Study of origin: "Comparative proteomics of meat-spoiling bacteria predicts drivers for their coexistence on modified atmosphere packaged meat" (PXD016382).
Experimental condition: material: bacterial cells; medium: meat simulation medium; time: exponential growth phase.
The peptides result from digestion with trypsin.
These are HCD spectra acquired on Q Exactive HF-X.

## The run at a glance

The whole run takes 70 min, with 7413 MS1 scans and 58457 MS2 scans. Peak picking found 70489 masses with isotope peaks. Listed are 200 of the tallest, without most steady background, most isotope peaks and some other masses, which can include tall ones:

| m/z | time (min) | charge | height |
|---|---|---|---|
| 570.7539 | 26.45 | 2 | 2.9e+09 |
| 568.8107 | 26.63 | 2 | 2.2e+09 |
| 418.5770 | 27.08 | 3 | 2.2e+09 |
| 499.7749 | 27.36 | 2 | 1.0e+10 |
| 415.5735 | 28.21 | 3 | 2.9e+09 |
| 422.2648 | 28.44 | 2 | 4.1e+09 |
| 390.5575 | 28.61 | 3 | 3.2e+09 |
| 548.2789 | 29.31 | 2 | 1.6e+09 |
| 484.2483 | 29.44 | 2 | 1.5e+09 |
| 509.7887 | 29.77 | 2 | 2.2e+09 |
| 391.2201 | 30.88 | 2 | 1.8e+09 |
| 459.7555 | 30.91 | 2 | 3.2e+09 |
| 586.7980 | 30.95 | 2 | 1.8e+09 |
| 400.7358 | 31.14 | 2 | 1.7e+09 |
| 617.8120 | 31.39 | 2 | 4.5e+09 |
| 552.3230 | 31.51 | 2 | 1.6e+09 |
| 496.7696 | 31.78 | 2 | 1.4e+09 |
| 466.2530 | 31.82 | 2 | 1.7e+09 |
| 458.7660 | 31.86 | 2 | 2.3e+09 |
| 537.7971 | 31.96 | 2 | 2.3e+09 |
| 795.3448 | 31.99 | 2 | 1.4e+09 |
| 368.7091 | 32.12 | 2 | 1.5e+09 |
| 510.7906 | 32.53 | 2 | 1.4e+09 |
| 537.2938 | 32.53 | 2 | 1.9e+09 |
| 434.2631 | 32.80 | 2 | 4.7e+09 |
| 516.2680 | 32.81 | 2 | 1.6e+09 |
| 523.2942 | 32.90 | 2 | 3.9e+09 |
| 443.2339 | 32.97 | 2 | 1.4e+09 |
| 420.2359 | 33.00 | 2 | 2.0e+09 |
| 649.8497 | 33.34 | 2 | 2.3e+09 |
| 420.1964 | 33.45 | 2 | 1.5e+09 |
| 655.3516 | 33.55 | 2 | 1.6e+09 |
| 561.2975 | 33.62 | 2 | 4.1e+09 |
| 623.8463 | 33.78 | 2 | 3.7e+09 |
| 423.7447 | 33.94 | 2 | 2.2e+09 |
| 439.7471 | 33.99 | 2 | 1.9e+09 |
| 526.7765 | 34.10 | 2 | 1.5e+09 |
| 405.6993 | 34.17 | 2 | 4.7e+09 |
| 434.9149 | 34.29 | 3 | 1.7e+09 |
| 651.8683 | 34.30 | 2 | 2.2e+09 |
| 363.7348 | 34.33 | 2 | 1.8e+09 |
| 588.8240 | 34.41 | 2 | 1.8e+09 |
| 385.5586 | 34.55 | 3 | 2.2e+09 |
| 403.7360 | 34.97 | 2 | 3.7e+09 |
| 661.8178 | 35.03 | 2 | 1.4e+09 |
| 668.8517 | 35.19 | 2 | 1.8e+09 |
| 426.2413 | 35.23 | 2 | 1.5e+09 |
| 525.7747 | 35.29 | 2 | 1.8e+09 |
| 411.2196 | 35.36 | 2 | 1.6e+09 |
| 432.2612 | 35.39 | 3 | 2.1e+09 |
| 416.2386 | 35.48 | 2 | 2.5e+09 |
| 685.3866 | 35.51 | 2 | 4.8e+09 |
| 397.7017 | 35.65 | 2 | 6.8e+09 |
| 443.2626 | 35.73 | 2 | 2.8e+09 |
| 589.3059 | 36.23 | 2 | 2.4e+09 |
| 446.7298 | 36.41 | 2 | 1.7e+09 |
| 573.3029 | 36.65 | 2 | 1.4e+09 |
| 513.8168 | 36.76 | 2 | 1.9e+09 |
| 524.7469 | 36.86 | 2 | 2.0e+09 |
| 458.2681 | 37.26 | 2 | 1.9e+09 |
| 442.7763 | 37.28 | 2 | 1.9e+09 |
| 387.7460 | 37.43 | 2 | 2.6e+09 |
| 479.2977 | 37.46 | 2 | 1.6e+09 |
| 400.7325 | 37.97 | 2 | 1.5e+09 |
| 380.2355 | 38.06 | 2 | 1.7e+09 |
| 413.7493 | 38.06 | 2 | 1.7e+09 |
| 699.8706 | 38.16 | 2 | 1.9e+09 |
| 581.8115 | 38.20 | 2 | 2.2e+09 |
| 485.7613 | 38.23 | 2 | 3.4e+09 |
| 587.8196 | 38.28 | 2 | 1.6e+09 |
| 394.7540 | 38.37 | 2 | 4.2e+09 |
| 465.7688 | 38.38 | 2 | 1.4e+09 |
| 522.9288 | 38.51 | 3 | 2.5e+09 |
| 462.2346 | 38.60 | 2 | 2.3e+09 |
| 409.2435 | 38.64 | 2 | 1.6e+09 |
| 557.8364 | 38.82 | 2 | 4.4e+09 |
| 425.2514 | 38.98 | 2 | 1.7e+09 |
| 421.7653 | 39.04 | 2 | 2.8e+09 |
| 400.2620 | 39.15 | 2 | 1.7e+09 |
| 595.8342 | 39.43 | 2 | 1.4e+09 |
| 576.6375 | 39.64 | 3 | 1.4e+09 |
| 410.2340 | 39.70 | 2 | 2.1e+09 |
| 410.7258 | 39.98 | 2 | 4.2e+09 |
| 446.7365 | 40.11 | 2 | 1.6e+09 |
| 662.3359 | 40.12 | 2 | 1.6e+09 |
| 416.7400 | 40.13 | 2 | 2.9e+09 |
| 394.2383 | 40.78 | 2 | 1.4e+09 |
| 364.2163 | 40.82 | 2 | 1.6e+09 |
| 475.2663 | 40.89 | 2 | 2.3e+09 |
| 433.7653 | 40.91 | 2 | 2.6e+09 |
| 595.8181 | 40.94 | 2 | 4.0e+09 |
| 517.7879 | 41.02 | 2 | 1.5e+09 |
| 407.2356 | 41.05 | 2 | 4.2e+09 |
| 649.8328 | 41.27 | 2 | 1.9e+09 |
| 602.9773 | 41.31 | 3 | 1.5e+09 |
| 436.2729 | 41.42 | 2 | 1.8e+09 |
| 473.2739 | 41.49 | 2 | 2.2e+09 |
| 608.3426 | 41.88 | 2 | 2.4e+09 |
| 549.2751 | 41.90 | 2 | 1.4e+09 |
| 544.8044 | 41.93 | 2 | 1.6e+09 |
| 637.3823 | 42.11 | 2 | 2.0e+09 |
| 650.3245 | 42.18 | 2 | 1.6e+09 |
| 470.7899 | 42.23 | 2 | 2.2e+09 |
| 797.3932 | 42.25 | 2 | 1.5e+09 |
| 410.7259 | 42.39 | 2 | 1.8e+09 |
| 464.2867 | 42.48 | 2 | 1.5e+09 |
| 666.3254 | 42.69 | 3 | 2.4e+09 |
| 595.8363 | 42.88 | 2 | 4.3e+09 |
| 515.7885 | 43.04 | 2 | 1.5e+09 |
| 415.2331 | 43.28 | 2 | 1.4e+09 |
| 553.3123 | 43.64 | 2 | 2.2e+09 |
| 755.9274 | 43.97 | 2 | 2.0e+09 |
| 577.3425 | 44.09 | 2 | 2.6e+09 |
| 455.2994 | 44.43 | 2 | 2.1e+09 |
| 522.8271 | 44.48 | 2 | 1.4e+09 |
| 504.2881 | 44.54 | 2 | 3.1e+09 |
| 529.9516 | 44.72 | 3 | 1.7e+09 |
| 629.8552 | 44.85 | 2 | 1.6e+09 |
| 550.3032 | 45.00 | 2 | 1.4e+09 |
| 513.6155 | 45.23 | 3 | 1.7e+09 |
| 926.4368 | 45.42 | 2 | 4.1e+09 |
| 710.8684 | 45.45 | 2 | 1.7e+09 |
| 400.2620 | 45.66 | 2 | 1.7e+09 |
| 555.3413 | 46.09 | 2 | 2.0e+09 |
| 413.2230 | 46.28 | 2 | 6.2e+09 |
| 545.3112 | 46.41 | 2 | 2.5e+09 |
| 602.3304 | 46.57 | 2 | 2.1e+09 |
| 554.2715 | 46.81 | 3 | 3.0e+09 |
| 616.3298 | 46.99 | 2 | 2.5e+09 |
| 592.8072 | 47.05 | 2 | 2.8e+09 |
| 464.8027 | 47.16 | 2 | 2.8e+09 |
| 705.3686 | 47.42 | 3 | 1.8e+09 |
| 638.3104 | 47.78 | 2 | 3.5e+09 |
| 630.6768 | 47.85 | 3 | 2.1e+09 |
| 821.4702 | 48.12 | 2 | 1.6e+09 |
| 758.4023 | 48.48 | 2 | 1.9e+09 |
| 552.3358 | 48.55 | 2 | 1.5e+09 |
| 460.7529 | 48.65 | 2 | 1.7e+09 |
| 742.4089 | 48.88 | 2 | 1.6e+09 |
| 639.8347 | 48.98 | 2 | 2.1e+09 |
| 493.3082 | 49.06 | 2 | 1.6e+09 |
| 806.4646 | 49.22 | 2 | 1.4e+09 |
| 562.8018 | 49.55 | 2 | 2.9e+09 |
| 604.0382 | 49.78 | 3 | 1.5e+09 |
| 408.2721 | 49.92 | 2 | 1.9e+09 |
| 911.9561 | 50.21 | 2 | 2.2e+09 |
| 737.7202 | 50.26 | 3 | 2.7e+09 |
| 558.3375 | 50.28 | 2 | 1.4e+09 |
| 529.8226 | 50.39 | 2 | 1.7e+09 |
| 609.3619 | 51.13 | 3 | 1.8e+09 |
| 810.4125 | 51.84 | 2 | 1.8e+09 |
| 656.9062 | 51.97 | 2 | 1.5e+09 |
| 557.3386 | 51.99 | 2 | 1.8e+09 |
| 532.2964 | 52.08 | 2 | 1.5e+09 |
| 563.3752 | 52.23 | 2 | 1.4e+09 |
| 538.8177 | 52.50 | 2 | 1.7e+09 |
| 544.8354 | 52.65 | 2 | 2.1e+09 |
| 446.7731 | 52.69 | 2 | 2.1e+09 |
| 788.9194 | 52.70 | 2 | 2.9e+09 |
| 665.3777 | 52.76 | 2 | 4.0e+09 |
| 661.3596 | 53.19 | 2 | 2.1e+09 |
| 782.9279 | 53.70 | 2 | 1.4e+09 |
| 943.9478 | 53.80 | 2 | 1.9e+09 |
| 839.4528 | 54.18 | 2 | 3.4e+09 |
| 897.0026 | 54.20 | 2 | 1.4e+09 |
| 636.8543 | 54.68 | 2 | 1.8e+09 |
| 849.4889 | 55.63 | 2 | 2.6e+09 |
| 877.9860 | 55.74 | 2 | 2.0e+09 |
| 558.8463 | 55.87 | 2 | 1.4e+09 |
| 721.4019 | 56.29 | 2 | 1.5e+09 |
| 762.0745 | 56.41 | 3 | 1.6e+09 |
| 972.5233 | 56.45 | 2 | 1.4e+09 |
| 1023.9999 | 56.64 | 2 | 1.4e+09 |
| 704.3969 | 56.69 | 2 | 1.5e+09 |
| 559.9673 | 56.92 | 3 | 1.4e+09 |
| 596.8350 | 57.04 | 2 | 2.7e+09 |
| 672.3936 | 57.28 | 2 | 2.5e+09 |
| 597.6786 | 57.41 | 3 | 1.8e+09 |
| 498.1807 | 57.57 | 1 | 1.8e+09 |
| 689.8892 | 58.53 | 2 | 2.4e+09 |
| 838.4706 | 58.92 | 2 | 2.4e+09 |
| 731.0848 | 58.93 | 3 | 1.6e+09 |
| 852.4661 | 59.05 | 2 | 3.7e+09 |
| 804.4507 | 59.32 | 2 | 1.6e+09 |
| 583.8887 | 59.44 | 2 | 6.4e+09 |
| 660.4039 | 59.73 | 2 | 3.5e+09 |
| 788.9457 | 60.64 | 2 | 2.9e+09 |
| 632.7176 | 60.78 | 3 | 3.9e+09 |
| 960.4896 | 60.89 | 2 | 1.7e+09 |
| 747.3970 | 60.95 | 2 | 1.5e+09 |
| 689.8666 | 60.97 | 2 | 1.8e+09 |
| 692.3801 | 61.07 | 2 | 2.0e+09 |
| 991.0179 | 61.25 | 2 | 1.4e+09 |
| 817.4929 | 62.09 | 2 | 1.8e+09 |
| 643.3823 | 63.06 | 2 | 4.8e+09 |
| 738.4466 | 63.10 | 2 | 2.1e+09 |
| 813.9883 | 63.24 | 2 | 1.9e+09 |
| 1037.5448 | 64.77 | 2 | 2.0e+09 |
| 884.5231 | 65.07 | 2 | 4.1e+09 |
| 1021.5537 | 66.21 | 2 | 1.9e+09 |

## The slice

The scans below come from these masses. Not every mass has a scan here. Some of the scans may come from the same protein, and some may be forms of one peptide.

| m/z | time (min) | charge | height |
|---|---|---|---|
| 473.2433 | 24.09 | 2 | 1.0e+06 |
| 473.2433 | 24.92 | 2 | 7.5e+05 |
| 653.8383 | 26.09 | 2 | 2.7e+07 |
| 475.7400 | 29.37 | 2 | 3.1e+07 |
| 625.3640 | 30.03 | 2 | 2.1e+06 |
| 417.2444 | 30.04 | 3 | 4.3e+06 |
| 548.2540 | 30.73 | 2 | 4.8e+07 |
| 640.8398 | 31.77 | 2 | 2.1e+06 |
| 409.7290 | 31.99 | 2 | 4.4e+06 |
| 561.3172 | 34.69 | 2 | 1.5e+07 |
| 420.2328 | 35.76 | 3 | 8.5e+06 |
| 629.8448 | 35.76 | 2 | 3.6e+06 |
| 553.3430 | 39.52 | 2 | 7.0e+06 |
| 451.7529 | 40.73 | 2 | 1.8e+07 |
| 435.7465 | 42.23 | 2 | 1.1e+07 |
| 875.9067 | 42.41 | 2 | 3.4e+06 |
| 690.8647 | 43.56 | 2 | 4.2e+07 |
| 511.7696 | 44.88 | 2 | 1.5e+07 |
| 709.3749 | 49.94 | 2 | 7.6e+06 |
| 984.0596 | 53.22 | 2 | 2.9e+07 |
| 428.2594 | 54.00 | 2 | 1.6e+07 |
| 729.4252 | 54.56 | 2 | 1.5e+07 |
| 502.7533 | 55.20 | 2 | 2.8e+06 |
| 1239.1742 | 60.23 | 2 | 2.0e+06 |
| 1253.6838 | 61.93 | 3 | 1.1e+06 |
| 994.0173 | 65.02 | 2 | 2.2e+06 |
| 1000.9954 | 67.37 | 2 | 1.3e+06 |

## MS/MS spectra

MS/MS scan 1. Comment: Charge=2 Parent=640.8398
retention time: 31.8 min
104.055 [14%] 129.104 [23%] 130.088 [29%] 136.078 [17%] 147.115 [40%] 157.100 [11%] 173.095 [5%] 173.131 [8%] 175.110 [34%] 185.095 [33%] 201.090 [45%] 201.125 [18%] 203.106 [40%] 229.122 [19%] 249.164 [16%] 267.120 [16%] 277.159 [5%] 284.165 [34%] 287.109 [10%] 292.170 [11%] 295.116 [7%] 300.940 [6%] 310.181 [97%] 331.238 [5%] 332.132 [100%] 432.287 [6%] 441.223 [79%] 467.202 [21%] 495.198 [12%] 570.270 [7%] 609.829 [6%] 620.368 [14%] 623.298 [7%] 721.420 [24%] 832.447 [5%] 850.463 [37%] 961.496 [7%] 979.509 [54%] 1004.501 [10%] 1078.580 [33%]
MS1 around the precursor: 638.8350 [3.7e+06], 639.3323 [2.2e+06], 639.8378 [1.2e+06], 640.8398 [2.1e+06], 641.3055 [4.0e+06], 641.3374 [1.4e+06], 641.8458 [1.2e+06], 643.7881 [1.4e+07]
ID: TTVEETSTTAIK (99%)
Protein: DUF2479 domain-containing protein (CNY62_01450, A0A1D2KT36)
Interpreted peaks:
- y1-H2O, 129.104
- y1-NH3, 130.088
- y1, 147.115
- int. TA, 173.095
- int. TV-CO, 173.131
- a2, 175.110
- b2-H2O, 185.095
- int. TV, 201.125
- b2, 203.106
- int. VE, 229.122
- b3-H2O, 284.165
- y3, 331.238
- y4, 432.287
- y6, 620.368
- y7, 721.420
- y8-H2O, 832.447
- y8, 850.463
- y9-H2O, 961.496
- y9, 979.509
- y10, 1078.580

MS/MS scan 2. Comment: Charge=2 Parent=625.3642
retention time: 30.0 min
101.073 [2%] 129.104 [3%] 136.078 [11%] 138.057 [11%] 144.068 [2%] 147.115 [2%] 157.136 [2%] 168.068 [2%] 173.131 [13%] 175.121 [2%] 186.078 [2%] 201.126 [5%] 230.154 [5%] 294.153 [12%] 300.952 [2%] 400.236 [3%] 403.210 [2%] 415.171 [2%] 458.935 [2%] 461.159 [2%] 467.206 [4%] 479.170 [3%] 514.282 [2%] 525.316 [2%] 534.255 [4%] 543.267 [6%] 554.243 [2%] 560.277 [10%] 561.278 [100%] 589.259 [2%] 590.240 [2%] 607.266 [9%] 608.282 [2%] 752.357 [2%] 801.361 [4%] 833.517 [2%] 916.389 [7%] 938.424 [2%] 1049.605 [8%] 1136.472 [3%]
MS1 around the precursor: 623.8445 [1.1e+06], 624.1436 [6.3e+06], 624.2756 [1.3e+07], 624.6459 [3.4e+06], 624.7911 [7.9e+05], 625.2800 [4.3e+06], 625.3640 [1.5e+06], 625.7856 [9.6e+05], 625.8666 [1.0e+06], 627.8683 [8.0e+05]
ID: TVSETSASVLKK (90%)
Protein: DUF2479 domain-containing protein (CNY62_01450, A0A1D2KT36)
Interpreted peaks:
- y1, 147.115
- a2, 173.131
- b2, 201.126
- y8, 833.517

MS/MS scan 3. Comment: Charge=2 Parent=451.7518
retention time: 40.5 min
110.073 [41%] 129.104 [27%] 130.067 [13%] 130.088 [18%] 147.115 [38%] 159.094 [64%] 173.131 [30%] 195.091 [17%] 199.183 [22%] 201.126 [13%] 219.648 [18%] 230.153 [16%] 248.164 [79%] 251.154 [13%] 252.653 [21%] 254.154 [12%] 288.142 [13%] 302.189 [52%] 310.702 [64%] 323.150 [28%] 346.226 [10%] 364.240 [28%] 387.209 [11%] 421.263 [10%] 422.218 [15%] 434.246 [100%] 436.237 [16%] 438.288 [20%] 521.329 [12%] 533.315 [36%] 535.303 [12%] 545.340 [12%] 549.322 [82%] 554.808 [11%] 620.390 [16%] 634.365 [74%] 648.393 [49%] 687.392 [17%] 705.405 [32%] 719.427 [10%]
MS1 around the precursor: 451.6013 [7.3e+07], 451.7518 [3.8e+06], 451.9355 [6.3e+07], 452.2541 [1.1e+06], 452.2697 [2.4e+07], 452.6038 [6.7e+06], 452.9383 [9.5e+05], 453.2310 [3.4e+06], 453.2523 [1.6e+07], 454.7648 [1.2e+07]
ID: EDIDVAIK (90%)
Protein: DUF2479 domain-containing protein (CNY62_01450, A0A1D2KT36)
Interpreted peaks:
- y1-NH3, 130.088
- y1, 147.115
- y5, 545.340

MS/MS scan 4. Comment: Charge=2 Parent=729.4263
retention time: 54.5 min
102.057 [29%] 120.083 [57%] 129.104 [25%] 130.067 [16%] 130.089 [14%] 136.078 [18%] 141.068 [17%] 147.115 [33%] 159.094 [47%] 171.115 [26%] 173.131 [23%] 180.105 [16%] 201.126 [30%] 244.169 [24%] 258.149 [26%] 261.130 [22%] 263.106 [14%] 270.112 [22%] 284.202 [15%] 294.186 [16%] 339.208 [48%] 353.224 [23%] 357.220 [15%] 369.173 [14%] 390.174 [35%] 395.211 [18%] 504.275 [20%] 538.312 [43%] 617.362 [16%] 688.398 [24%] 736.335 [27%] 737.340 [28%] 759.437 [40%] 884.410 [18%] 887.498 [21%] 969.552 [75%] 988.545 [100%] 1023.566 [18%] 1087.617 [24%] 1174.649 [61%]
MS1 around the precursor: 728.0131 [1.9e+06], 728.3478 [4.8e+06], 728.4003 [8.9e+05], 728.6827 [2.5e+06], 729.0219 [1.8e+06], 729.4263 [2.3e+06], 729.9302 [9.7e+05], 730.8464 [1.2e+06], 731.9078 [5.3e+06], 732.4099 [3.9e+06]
ID: IGISVTQAALDIEK (99%)
Protein: DUF2479 domain-containing protein (CNY62_01450, A0A1D2KT36)
Interpreted peaks:
- imm E, 102.057
- y1-H2O, 129.104
- y1-NH3, 130.089
- y1, 147.115
- b2, 171.115
- y2-H2O, 258.149
- b3, 284.202
- b4-H2O, 353.224
- int. GISV, 357.220
- y4, 504.275
- y5, 617.362
- y6, 688.398
- y7, 759.437
- y8, 887.498
- y9, 988.545
- y10, 1087.617
- y11, 1174.649

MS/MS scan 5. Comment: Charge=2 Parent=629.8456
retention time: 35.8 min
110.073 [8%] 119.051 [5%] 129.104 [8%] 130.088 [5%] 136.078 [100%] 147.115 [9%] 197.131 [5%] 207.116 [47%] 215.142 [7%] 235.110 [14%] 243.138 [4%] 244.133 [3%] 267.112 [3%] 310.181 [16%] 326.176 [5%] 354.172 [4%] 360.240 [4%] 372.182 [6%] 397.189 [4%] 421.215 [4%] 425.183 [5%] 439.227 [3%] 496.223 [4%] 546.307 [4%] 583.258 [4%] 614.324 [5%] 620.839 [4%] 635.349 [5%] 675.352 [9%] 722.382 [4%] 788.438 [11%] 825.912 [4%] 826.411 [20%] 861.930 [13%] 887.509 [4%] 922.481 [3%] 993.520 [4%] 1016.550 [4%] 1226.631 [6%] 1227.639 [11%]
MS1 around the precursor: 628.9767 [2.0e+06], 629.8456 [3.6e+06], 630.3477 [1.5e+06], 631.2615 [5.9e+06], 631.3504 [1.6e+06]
ID: ELEVIEADKGR (99%)
Protein: DUF2479 domain-containing protein (CNY62_01450, A0A1D2KT36)
Interpreted peaks:
- a2, 215.142
- b2, 243.138
- b3-H2O, 354.172
- y3, 360.240
- b3, 372.182
- y5, 546.307
- prec-H2O 2+, 620.839
- y6, 675.352
- y7, 788.438
- y8, 887.509
- y9, 1016.550

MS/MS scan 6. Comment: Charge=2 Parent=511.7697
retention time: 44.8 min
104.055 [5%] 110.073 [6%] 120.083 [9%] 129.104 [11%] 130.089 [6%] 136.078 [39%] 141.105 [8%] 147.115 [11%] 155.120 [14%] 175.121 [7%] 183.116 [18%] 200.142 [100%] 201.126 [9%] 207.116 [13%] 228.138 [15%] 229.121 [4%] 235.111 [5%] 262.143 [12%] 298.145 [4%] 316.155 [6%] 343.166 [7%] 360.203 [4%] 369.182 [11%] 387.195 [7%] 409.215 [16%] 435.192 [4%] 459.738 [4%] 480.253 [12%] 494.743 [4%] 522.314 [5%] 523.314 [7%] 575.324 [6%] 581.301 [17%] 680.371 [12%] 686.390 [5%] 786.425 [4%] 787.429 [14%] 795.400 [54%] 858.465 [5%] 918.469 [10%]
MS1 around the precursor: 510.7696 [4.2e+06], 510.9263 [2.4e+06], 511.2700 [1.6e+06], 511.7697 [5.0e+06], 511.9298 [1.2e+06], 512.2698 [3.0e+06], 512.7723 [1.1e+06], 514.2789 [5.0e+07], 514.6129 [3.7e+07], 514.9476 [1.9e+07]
ID: NIDVTAFDK (99%)
Protein: DUF2479 domain-containing protein (CNY62_01450, A0A1D2KT36)
Interpreted peaks:
- imm F, 120.083
- y1-H2O, 129.104
- y1-NH3, 130.089
- y1, 147.115
- int. VT-H2O, 183.116
- a2, 200.142
- int. VT, 201.126
- b2, 228.138
- int. ID, 229.121
- y2, 262.143
- int. DVT-H2O, 298.145
- int. DVT, 316.155
- b3, 343.166
- int. DVTA, 387.195
- y3, 409.215
- int. TAFD, 435.192
- y4, 480.253
- y5, 581.301
- y6, 680.371
- y7, 795.400

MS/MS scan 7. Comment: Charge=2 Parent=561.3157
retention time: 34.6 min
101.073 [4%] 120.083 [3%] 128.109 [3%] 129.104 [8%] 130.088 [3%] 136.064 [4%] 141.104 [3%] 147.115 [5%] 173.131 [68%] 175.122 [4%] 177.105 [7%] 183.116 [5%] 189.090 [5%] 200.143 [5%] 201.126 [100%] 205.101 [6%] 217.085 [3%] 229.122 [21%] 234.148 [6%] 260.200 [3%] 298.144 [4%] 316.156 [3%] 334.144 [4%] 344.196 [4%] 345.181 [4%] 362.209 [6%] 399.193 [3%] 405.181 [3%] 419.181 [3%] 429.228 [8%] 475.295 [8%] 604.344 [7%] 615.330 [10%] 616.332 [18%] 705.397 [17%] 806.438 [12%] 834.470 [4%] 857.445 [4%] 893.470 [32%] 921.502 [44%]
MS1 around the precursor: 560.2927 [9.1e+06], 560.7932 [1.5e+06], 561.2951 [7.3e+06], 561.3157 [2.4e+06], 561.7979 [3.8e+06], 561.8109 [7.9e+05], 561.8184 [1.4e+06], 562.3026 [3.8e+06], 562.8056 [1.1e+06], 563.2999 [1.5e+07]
ID: TVSETSASVLK (90%)
Protein: DUF2479 domain-containing protein (CNY62_01450, A0A1D2KT36)
Interpreted peaks:
- y1-H2O, 129.104
- y1-NH3, 130.088
- y1, 147.115
- a2, 173.131
- b2-H2O, 183.116
- int. TS, 189.090
- b2, 201.126
- int. SE, 217.085
- y2, 260.200
- int. SASV, 345.181
- b4-H2O, 399.193
- y8, 834.470
- y9, 921.502
Further peaks fit a co-eluting peptide: DLSTTEIQSK (2+), giving b2 229.122, y2 234.148, b3 316.156, y3 362.209, y4 475.295, y7 806.438, y8 893.470

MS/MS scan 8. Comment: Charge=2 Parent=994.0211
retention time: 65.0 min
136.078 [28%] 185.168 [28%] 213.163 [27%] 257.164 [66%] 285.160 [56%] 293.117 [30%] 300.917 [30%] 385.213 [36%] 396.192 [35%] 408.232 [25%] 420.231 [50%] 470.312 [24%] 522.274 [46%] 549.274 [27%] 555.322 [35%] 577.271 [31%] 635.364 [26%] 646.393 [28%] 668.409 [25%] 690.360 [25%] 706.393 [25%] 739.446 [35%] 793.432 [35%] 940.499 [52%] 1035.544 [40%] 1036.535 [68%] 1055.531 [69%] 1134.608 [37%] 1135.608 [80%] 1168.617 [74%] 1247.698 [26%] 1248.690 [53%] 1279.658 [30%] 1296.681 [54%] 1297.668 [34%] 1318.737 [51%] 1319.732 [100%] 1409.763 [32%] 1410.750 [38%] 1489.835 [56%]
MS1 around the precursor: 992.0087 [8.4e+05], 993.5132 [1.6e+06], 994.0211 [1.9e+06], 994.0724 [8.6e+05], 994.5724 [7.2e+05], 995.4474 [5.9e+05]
ID: GGGLYELQLDFSALNNFK via the M+1 peak (99%)
Protein: DUF2479 domain-containing protein (CNY62_01450, A0A1D2KT36)
Interpreted peaks:
- imm Y, 136.078
- a4, 257.164
- b4, 285.160
- y3, 408.232
- y4, 522.274
- a6, 549.274
- b6, 577.271
- y5, 635.364
- b7, 690.360
- y6, 706.393
- y7, 793.432
- y8, 940.499
- y9, 1055.531
- y10, 1168.617
- y11-NH3, 1279.658
- y11, 1296.681
- y12, 1409.763

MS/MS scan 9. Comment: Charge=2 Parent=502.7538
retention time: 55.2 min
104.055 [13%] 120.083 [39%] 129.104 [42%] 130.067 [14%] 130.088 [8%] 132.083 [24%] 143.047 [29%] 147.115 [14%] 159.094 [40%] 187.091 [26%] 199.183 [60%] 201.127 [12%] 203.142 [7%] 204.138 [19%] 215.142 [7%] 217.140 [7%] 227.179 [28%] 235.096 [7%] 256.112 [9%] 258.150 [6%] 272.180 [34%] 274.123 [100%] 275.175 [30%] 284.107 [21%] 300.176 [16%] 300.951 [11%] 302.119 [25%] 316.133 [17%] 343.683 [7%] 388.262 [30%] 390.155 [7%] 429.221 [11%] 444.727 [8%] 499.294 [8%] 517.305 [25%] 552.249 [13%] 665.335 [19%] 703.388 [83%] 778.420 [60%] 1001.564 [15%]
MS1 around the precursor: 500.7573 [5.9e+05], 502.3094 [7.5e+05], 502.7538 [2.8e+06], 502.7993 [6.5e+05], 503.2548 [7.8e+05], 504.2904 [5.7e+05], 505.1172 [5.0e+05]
ID: DWWELAGK (99%)
Protein: DUF2479 domain-containing protein (CNY62_01450, A0A1D2KT36)
Interpreted peaks:
- y1-H2O, 129.104
- y1-NH3, 130.088
- y1, 147.115
- imm W, 159.094
- y2, 204.138
- y3-NH3, 258.150
- a2, 274.123
- y3, 275.175
- b2-H2O, 284.107
- b2, 302.119
- int. WE, 316.133
- y6-NH3 2+, 343.683
- y4, 388.262
- int. WEL, 429.221
- y5-H2O, 499.294
- y5, 517.305
- y6, 703.388

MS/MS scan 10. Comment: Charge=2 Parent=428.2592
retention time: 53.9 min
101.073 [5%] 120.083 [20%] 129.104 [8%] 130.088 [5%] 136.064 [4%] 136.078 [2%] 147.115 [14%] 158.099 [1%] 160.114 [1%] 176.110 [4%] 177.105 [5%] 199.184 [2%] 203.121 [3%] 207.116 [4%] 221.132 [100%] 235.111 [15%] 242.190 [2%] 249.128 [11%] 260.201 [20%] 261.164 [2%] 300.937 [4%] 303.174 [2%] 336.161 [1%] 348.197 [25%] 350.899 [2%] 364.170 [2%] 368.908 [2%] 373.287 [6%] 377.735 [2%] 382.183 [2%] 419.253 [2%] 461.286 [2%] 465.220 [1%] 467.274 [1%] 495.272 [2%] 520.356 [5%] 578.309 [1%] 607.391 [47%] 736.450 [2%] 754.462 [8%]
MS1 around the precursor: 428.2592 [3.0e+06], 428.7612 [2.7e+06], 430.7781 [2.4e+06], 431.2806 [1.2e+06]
ID: TFSFIIK (99%)
Protein: DUF2479 domain-containing protein (CNY62_01450, A0A1D2KT36)
Interpreted peaks:
- imm F, 120.083
- y1-H2O, 129.104
- y1-NH3, 130.088
- y1, 147.115
- int. FS-CO, 207.116
- a2, 221.132
- int. FS, 235.111
- y2-H2O, 242.190
- b2, 249.128
- y2, 260.201
- int. FI, 261.164
- b3, 336.161
- int. SFI, 348.197
- int. FSF-H2O, 364.170
- y3, 373.287
- y6 2+, 377.735
- int. FSF, 382.183
- prec-H2O 2+, 419.253
- int. SFII, 461.286
- b4-H2O, 465.220
- y4, 520.356
- b5-H2O, 578.309
- y5, 607.391
- y6-H2O, 736.450
- y6, 754.462

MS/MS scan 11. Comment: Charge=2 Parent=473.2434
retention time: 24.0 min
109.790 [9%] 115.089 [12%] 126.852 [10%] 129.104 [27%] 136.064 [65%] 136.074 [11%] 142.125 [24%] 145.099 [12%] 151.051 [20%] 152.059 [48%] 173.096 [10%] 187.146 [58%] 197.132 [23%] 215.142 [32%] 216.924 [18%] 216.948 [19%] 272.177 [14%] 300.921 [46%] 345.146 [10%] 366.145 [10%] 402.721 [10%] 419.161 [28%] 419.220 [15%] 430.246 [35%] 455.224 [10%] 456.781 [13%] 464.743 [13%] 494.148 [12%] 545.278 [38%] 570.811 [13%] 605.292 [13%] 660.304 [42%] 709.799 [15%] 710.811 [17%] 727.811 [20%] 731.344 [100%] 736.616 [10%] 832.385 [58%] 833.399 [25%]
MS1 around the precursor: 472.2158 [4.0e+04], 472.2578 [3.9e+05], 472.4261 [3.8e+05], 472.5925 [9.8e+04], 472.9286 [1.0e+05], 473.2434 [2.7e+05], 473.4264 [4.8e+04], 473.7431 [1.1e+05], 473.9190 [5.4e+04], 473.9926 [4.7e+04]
ID: ITADN[Deamidated]GTPR (99%)
Protein: DUF2479 domain-containing protein (CNY62_01450, A0A1D2KT36)
Interpreted peaks:
- int. TA-CO, 145.099
- int. TA, 173.096
- a2, 187.146
- b2-H2O, 197.132
- b2, 215.142
- y2, 272.177
- y4, 430.246
- y5, 545.278
- y6, 660.304
- y7, 731.344
- y8, 832.385

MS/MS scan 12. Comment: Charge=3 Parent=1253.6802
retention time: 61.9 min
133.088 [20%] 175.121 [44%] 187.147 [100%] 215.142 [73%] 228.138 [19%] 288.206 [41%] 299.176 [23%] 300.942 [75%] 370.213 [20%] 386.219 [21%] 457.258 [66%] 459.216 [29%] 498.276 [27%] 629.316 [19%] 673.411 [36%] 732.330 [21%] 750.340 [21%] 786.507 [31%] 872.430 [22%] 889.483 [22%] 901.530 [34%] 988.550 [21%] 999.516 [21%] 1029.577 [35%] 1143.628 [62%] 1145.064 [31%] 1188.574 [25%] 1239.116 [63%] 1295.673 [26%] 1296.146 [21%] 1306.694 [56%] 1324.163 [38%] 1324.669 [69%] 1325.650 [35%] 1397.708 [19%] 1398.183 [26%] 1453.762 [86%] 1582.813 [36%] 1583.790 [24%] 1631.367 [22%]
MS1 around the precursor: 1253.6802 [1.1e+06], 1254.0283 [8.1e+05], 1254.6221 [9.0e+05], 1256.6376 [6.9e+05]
ID: IANAQLELN[Deamidated]SQLKPLSDLNIEFYNQDINTAVLR (40%); or IANAQLELNSQLKPLSDLN[Deamidated]IEFYNQDINTAVLR (25%); or IANAQLELNSQLKPLSDLNIEFYNQDINTAVLR via the M+1 peak (15%); or IANAQLELNSQ[Deamidated]LKPLSDLNIEFYNQDINTAVLR (10%)
Protein: DUF2479 domain-containing protein (CNY62_01450, A0A1D2KT36)
Interpreted peaks, assuming the first:
- y1, 175.121
- y2, 288.206
- b3, 299.176
- b4, 370.213
- b5, 498.276
- y6, 673.411
- y8, 901.530
- y9, 1029.577
- y10, 1143.628
- y11, 1306.694
- y12, 1453.762
- y13, 1582.813
- y28 2+, 1631.367

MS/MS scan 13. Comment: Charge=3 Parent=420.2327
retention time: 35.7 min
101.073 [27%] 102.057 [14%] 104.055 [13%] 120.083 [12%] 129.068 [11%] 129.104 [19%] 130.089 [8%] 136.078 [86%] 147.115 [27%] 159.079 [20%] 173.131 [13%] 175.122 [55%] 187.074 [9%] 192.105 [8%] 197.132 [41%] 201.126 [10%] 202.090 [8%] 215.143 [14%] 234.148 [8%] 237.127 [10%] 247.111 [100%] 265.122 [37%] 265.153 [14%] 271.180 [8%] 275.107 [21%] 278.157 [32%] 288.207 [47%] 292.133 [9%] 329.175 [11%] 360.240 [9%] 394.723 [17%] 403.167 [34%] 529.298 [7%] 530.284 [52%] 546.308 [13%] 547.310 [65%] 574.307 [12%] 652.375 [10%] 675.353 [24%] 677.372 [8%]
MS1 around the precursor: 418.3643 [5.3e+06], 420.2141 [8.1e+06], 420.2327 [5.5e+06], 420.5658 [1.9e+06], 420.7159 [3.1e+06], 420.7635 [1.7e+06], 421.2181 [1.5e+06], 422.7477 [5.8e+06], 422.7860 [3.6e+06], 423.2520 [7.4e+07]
The same neutral mass as scan 5, at another charge and at about the same time. Recurring here: that scan's y3, y5 and y6.
ID: ELEVIEADKGR (99%)
Protein: DUF2479 domain-containing protein (CNY62_01450, A0A1D2KT36)
Interpreted peaks:
- a1, 102.057
- y1, 175.122
- a2, 215.143
- y6-H2O 2+, 329.175
- y3, 360.240
- y7 2+, 394.723
- y5, 546.308
- y6, 675.353

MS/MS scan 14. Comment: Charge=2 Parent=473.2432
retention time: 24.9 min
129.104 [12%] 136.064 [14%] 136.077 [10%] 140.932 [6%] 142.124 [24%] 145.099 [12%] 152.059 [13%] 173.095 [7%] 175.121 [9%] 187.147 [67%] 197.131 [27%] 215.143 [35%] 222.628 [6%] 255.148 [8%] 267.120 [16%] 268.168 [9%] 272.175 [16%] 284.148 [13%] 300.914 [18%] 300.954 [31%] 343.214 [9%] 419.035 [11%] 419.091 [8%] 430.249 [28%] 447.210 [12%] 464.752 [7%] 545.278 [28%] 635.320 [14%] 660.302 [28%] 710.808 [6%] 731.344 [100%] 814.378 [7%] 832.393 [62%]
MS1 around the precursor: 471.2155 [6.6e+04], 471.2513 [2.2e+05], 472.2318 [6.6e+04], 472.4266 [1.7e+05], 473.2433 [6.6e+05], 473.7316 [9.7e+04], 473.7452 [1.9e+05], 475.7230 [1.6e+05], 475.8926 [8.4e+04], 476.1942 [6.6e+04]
Same precursor as scan 11. The peaks in common include that scan's b2, y2, y4, y5, y6, y7 and y8.
ID: ITADN[Deamidated]GTPR (99%)
Protein: DUF2479 domain-containing protein (CNY62_01450, A0A1D2KT36)
Interpreted peaks:
- int. TA-CO, 145.099
- int. TA, 173.095
- y1, 175.121
- a2, 187.147
- b2-H2O, 197.131
- b2, 215.143
- y2-NH3, 255.148
- b3-H2O, 268.168
- y2, 272.175
- y4, 430.249
- y5, 545.278
- y6, 660.302
- y7, 731.344
- y8-H2O, 814.378
- y8, 832.393

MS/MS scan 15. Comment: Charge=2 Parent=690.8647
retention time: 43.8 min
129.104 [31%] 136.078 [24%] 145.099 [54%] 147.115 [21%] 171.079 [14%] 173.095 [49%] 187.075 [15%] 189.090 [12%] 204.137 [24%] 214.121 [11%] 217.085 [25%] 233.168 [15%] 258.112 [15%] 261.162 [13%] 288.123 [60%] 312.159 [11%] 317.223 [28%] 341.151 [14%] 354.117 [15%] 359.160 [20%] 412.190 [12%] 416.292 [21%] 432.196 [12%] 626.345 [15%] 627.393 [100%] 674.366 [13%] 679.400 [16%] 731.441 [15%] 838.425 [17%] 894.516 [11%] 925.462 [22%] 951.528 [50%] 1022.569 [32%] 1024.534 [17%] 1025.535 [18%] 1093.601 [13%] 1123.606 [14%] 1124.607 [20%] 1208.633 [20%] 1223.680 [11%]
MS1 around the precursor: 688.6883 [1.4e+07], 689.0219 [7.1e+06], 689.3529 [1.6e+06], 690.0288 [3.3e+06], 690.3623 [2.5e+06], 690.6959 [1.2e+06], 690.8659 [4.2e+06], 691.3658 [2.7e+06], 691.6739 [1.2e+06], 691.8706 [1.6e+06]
ID: TADAAGYDTVVLGK (99%)
Protein: RNA methyltransferase (rlmBB, A0A1D2LU52)
Interpreted peaks:
- y1-H2O, 129.104
- imm Y, 136.078
- a2, 145.099
- y1, 147.115
- b2, 173.095
- int. AD, 187.075
- int. DT-CO, 189.090
- y2, 204.137
- int. DT, 217.085
- int. ADA, 258.112
- b3, 288.123
- y3, 317.223
- b4-H2O, 341.151
- b4, 359.160
- b5-H2O, 412.190
- y4, 416.292
- y7, 731.441
- y9, 951.528
- y10, 1022.569
- y11, 1093.601
- y12, 1208.633

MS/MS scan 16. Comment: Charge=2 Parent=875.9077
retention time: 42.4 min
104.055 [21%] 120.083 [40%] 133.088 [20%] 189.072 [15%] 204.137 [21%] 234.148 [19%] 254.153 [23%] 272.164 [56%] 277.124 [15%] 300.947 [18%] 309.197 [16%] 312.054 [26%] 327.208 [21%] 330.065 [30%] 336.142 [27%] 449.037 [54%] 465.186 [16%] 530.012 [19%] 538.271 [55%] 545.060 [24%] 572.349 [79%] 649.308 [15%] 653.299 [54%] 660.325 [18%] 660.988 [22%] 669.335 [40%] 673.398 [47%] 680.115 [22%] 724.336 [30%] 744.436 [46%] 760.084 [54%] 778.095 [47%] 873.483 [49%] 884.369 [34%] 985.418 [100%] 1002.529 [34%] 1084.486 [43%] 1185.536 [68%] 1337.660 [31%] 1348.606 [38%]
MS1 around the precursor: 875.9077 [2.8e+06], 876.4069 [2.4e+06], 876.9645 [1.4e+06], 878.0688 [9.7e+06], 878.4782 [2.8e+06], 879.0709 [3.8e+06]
ID: LGTMYTVTC[Carbamidomethyl]AN[Deamidated]GNYGK (99%)
Protein: DUF2479 domain-containing protein (CNY62_01450, A0A1D2KT36)
Interpreted peaks:
- imm M, 104.055
- y2, 204.137
- b3-H2O, 254.153
- b3, 272.164
- y5, 538.271
- b6-H2O, 649.308
- y6, 653.299
- y7, 724.336
- y8, 884.369
- y9, 985.418
- y10, 1084.486
- y11, 1185.536
- y12, 1348.606

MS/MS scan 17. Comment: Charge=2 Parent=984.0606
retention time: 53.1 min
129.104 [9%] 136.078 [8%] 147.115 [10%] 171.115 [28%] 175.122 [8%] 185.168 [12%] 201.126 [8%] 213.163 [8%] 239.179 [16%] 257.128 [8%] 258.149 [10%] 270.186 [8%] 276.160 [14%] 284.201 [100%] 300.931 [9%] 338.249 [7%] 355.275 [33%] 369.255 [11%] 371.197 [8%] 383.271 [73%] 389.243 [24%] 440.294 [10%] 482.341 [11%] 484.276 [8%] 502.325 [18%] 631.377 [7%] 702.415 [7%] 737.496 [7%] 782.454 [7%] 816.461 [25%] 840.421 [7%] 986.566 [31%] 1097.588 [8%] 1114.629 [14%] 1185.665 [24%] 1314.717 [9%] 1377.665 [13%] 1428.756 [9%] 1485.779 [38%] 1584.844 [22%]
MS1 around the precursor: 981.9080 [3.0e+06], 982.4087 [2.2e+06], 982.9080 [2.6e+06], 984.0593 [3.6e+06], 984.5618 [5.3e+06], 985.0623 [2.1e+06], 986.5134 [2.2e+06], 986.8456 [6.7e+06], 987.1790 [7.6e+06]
ID: VALVVGNEAQGINAEIIEK (99%)
Protein: RNA methyltransferase (rlmBB, A0A1D2LU52)
Interpreted peaks:
- y1-H2O, 129.104
- y1, 147.115
- b2, 171.115
- int. LV-CO, 185.168
- int. LV, 213.163
- int. AQG, 257.128
- y2-H2O, 258.149
- y2, 276.160
- b3, 284.201
- a4, 355.275
- int. LVVG, 369.255
- b4, 383.271
- y3, 389.243
- b5, 482.341
- y5, 631.377
- y6, 702.415
- b8, 782.454
- y7, 816.461
- y9, 986.566
- y10, 1114.629
- y11, 1185.665
- y12, 1314.717
- y13, 1428.756
- y14, 1485.779
- y15, 1584.844

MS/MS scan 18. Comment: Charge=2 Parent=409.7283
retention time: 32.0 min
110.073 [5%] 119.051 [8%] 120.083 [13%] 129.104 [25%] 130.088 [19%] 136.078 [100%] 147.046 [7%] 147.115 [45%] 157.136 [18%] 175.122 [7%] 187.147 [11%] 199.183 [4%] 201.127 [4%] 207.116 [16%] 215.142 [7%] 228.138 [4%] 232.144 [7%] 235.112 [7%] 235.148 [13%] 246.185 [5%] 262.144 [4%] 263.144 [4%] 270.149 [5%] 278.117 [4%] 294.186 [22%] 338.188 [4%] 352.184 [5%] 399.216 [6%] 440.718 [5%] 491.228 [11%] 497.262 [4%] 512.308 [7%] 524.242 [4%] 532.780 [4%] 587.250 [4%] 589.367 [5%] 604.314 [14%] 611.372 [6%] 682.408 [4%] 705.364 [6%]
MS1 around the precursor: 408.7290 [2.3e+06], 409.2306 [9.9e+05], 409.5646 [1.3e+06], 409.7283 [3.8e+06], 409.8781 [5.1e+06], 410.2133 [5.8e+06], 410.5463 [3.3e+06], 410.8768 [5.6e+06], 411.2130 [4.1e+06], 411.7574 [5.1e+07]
ID: LTLSGN[Deamidated]GR (80%); or another sequence or form (20%)
Protein: DUF2479 domain-containing protein (CNY62_01450, A0A1D2KT36), if the peptide is right
Interpreted peaks:
- y1, 175.122
- a2, 187.147
- b2, 215.142
- y2, 232.144
- y5, 491.228
- y6, 604.314
- y7, 705.364

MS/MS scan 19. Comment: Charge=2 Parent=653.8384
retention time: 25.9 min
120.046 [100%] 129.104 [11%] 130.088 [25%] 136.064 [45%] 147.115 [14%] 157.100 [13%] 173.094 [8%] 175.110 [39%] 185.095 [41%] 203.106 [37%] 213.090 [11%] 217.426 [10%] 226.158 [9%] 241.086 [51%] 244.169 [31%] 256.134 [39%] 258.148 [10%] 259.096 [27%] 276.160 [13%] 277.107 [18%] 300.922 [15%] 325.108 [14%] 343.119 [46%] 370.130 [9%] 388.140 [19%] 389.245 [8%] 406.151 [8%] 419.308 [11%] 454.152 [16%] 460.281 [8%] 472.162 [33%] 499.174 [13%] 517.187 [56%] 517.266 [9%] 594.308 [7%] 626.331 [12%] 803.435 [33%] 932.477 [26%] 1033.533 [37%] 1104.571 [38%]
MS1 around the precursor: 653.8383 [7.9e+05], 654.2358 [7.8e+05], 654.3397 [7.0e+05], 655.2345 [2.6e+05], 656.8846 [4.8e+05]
ID: TTATESQQAIEK (99%)
Protein: DUF2479 domain-containing protein (CNY62_01450, A0A1D2KT36)
Interpreted peaks:
- y1-H2O, 129.104
- y1-NH3, 130.088
- y1, 147.115
- a2, 175.110
- b2-H2O, 185.095
- b2, 203.106
- b3-H2O, 256.134
- y2-H2O, 258.148
- y2, 276.160
- y3, 389.245
- y4, 460.281
- y9 2+, 517.266
- y11-H2O 2+, 594.308
- y7, 803.435
- y8, 932.477
- y9, 1033.533
- y10, 1104.571

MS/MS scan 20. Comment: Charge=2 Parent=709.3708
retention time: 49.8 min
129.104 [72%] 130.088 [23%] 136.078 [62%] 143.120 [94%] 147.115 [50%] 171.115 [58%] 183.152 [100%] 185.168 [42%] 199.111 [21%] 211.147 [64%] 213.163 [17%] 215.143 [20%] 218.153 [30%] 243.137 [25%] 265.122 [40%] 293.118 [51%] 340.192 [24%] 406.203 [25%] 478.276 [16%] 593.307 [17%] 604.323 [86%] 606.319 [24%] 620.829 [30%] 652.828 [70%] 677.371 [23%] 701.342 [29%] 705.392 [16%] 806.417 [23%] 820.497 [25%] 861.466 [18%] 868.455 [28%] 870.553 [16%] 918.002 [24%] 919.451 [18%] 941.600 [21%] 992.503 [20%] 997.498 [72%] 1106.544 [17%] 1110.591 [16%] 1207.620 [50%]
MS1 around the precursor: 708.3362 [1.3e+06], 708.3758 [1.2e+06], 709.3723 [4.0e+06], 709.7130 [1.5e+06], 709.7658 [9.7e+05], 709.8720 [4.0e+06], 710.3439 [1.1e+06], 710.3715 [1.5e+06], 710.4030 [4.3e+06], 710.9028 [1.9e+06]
ID: IPTNWNVDM[Oxidation]LAK (99%)
Protein: RNA methyltransferase (rlmBB, A0A1D2LU52)
Interpreted peaks:
- y1-H2O, 129.104
- y1-NH3, 130.088
- y1, 147.115
- a2, 183.152
- b2, 211.147
- y2, 218.153
- y4, 478.276
- y5, 593.307
- y11-CH4SO 2+, 620.829
- y11 2+, 652.828
- prec-CH4SO 2+, 677.371
- y7, 806.417
- y8, 992.503
- y9, 1106.544

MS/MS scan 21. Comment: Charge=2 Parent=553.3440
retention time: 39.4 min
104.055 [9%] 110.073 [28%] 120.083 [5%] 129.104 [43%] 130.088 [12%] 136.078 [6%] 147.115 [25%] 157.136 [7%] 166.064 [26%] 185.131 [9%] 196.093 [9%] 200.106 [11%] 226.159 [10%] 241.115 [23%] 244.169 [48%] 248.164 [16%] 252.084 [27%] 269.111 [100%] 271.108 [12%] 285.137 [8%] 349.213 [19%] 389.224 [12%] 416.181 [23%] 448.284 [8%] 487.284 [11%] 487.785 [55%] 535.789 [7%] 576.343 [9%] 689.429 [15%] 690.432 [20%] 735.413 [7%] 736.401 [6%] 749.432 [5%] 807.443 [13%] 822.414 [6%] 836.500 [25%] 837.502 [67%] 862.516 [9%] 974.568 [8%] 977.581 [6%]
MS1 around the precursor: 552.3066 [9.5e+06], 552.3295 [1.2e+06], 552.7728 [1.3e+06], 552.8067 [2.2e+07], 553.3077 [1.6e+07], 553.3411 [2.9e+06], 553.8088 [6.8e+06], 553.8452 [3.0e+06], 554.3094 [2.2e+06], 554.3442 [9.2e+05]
ID: KGIVSYTIPK (90%)
Protein: DUF2479 domain-containing protein (CNY62_01450, A0A1D2KT36)
Interpreted peaks:
- y1-H2O, 129.104
- y1-NH3, 130.088
- imm Y, 136.078
- y1, 147.115
- y2-H2O, 226.159
- y2, 244.169
- b7, 749.432
- b8, 862.516
- y9, 977.581
Further peaks fit a co-eluting peptide: MHFIQVTTK (2+), giving y2 248.164, b2 269.111, y3 349.213, b3 416.181, y4 448.284, y5 576.343, y6 689.429, y7 836.500

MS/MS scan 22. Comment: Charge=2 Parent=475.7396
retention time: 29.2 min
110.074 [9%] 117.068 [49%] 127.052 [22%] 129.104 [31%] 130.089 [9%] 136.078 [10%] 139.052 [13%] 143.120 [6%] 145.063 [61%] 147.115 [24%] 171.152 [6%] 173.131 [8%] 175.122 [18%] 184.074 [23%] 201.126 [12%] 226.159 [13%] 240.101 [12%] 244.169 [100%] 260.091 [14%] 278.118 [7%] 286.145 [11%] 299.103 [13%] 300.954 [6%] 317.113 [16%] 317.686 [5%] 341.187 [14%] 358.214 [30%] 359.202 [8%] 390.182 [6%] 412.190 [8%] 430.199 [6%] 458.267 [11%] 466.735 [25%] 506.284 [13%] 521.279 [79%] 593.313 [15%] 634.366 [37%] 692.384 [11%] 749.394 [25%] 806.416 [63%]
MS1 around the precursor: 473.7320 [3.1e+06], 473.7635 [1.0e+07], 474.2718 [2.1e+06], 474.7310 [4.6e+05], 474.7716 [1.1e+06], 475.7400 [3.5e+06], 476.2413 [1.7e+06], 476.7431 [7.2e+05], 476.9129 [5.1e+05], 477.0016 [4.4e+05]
ID: GSGDIYNPK (99%)
Protein: RNA methyltransferase (rlmBB, A0A1D2LU52)
Interpreted peaks:
- a2, 117.068
- b2-H2O, 127.052
- y1-H2O, 129.104
- y1-NH3, 130.089
- imm Y, 136.078
- b2, 145.063
- y1, 147.115
- b3-H2O, 184.074
- y2-H2O, 226.159
- y2, 244.169
- int. SGD, 260.091
- int. YN, 278.118
- int. GDI, 286.145
- b4-H2O, 299.103
- b4, 317.113
- y5 2+, 317.686
- y3-NH3, 341.187
- y3, 358.214
- b5-H2O, 412.190
- b5, 430.199
- prec-H2O 2+, 466.735
- y4, 521.279
- y5, 634.366
- y6, 749.394
- y7, 806.416

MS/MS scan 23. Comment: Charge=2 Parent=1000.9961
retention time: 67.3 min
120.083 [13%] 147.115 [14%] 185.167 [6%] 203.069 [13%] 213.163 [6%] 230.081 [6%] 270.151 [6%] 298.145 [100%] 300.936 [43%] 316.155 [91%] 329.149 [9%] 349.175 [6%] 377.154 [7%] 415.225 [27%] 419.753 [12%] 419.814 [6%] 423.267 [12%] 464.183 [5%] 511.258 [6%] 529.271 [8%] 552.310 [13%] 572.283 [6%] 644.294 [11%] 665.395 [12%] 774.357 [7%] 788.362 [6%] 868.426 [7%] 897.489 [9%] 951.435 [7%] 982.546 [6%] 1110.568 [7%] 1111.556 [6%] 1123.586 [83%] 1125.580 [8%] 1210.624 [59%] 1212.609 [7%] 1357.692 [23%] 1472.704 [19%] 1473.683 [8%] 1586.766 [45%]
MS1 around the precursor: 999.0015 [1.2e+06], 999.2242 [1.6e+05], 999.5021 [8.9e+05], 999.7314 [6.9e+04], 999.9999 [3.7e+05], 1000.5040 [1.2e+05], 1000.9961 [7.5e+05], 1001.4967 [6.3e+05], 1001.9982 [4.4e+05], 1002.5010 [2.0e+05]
ID: DSLVNDFSPETMLEYIK (99%)
Protein: DUF2479 domain-containing protein (CNY62_01450, A0A1D2KT36)
Interpreted peaks:
- imm F, 120.083
- y1, 147.115
- int. LV-CO, 185.167
- b2, 203.069
- int. LV, 213.163
- int. ND, 230.081
- b3-H2O, 298.145
- b3, 316.155
- int. VND, 329.149
- int. NDF, 377.154
- b4, 415.225
- y3, 423.267
- int. NDFS, 464.183
- b5-H2O, 511.258
- b5, 529.271
- y4, 552.310
- int. PETML, 572.283
- b6, 644.294
- y5, 665.395
- y7, 897.489
- y9, 1123.586
- y10, 1210.624
- y11, 1357.692
- y13, 1586.766

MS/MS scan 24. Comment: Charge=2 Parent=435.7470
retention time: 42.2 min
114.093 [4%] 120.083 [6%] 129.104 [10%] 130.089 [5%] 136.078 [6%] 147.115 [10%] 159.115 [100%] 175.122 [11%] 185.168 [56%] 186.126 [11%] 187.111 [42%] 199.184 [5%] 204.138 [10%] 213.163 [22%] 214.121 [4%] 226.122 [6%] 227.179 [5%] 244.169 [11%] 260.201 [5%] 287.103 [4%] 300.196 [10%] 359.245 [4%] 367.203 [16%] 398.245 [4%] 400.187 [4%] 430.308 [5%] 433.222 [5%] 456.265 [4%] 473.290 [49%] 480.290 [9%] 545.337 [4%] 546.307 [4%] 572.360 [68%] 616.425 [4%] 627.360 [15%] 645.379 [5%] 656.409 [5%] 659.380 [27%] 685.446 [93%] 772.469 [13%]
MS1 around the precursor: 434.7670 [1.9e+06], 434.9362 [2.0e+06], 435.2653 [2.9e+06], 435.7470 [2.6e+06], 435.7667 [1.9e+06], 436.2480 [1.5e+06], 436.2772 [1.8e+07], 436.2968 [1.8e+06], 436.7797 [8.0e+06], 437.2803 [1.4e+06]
ID: GSVFIYGK (99%)
Protein: DUF2479 domain-containing protein (CNY62_01450, A0A1D2KT36)
Interpreted peaks:
- imm F, 120.083
- y1-H2O, 129.104
- y1-NH3, 130.089
- imm Y, 136.078
- y1, 147.115
- y2-H2O, 186.126
- y2-NH3, 187.111
- y2, 204.138
- b3-H2O, 226.122
- y3, 367.203
- y4, 480.290
- y5, 627.360
Further peaks fit a co-eluting peptide: VLNDGILK (2+), giving b2 213.163, y2 260.201, y4 430.308, y5 545.337, y6 659.380, y7 772.469

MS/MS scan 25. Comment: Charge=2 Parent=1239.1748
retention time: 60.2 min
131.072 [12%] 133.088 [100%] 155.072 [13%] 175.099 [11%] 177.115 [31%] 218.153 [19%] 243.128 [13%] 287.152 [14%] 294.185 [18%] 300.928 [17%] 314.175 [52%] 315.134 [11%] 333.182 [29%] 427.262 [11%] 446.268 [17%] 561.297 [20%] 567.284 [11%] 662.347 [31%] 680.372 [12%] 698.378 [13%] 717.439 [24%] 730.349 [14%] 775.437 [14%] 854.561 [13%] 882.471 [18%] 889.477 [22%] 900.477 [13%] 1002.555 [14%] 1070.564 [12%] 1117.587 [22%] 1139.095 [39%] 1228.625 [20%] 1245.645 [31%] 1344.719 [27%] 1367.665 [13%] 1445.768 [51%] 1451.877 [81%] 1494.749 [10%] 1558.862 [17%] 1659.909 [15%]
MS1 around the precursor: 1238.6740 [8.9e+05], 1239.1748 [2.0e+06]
ID: VVDLSTTTTLTVQDLNLTDIDAK via the M+1 peak (99%)
Protein: DUF2479 domain-containing protein (CNY62_01450, A0A1D2KT36)
Interpreted peaks:
- y2, 218.153
- b3, 314.175
- y3, 333.182
- b4, 427.262
- y4, 446.268
- y5, 561.297
- y6, 662.347
- b7-H2O, 698.378
- y7, 775.437
- y8, 889.477
- b9-H2O, 900.477
- y9, 1002.555
- y10, 1117.587
- y11-NH3, 1228.625
- y11, 1245.645
- y12, 1344.719
- y13, 1445.768
- y14, 1558.862
- y15, 1659.909

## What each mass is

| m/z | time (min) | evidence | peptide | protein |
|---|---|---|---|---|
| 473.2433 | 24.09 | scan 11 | ITADN[Deamidated]GTPR | DUF2479 domain-containing protein (A0A1D2KT36) |
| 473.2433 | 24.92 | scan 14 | ITADN[Deamidated]GTPR | DUF2479 domain-containing protein (A0A1D2KT36) |
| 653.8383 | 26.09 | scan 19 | TTATESQQAIEK | DUF2479 domain-containing protein (A0A1D2KT36) |
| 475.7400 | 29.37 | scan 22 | GSGDIYNPK | rlmBB |
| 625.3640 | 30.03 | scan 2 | TVSETSASVLKK | DUF2479 domain-containing protein (A0A1D2KT36) |
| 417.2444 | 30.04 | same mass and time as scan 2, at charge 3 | TVSETSASVLKK | DUF2479 domain-containing protein (A0A1D2KT36) |
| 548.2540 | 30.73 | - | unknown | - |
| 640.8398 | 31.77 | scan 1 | TTVEETSTTAIK | DUF2479 domain-containing protein (A0A1D2KT36) |
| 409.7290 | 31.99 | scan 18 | LTLSGN[Deamidated]GR (uncertain) | DUF2479 domain-containing protein (A0A1D2KT36), if the peptide is right |
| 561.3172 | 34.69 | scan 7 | TVSETSASVLK | DUF2479 domain-containing protein (A0A1D2KT36) |
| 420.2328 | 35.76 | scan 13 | ELEVIEADKGR | DUF2479 domain-containing protein (A0A1D2KT36) |
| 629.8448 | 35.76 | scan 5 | ELEVIEADKGR | DUF2479 domain-containing protein (A0A1D2KT36) |
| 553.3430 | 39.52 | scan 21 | KGIVSYTIPK | DUF2479 domain-containing protein (A0A1D2KT36) |
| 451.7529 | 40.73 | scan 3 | EDIDVAIK | DUF2479 domain-containing protein (A0A1D2KT36) |
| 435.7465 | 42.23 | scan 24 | GSVFIYGK | DUF2479 domain-containing protein (A0A1D2KT36) |
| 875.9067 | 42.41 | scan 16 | LGTMYTVTC[Carbamidomethyl]AN[Deamidated]GNYGK | DUF2479 domain-containing protein (A0A1D2KT36) |
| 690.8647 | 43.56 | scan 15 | TADAAGYDTVVLGK | rlmBB |
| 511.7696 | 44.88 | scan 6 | NIDVTAFDK | DUF2479 domain-containing protein (A0A1D2KT36) |
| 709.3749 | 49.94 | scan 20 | IPTNWNVDM[Oxidation]LAK | rlmBB |
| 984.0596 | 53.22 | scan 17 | VALVVGNEAQGINAEIIEK | rlmBB |
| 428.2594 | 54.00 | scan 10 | TFSFIIK | DUF2479 domain-containing protein (A0A1D2KT36) |
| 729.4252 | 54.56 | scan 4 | IGISVTQAALDIEK | DUF2479 domain-containing protein (A0A1D2KT36) |
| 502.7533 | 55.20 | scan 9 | DWWELAGK | DUF2479 domain-containing protein (A0A1D2KT36) |
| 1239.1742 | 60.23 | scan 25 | VVDLSTTTTLTVQDLNLTDIDAK via the M+1 peak | DUF2479 domain-containing protein (A0A1D2KT36) |
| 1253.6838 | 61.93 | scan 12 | IANAQLELN[Deamidated]SQLKPLSDLNIEFYNQDINTAVLR (uncertain) | DUF2479 domain-containing protein (A0A1D2KT36) |
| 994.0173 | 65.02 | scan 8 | GGGLYELQLDFSALNNFK via the M+1 peak | DUF2479 domain-containing protein (A0A1D2KT36) |
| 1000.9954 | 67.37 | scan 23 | DSLVNDFSPETMLEYIK | DUF2479 domain-containing protein (A0A1D2KT36) |

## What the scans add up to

- Scans 1, 2, 3, 4, 5, 6, 7, 8, 9, 10, 11, 12, 13, 14, 16, 19, 21, 23, 24 and 25: 18 peptides of DUF2479 domain-containing protein (CNY62_01450, A0A1D2KT36). These scans cover residues 6-38, 80-89, 115-138, 179-192, 203-214, 221-244, 254-262, 304-336, 397-407, 434-449 and 496-536 of its 565 residues. Scan 18 may belong here too.
- Scans 15, 17, 20 and 22: 4 peptides of RNA methyltransferase (rlmBB, A0A1D2LU52). These scans cover residues 59-70, 127-149 and 204-222 of its 260 residues.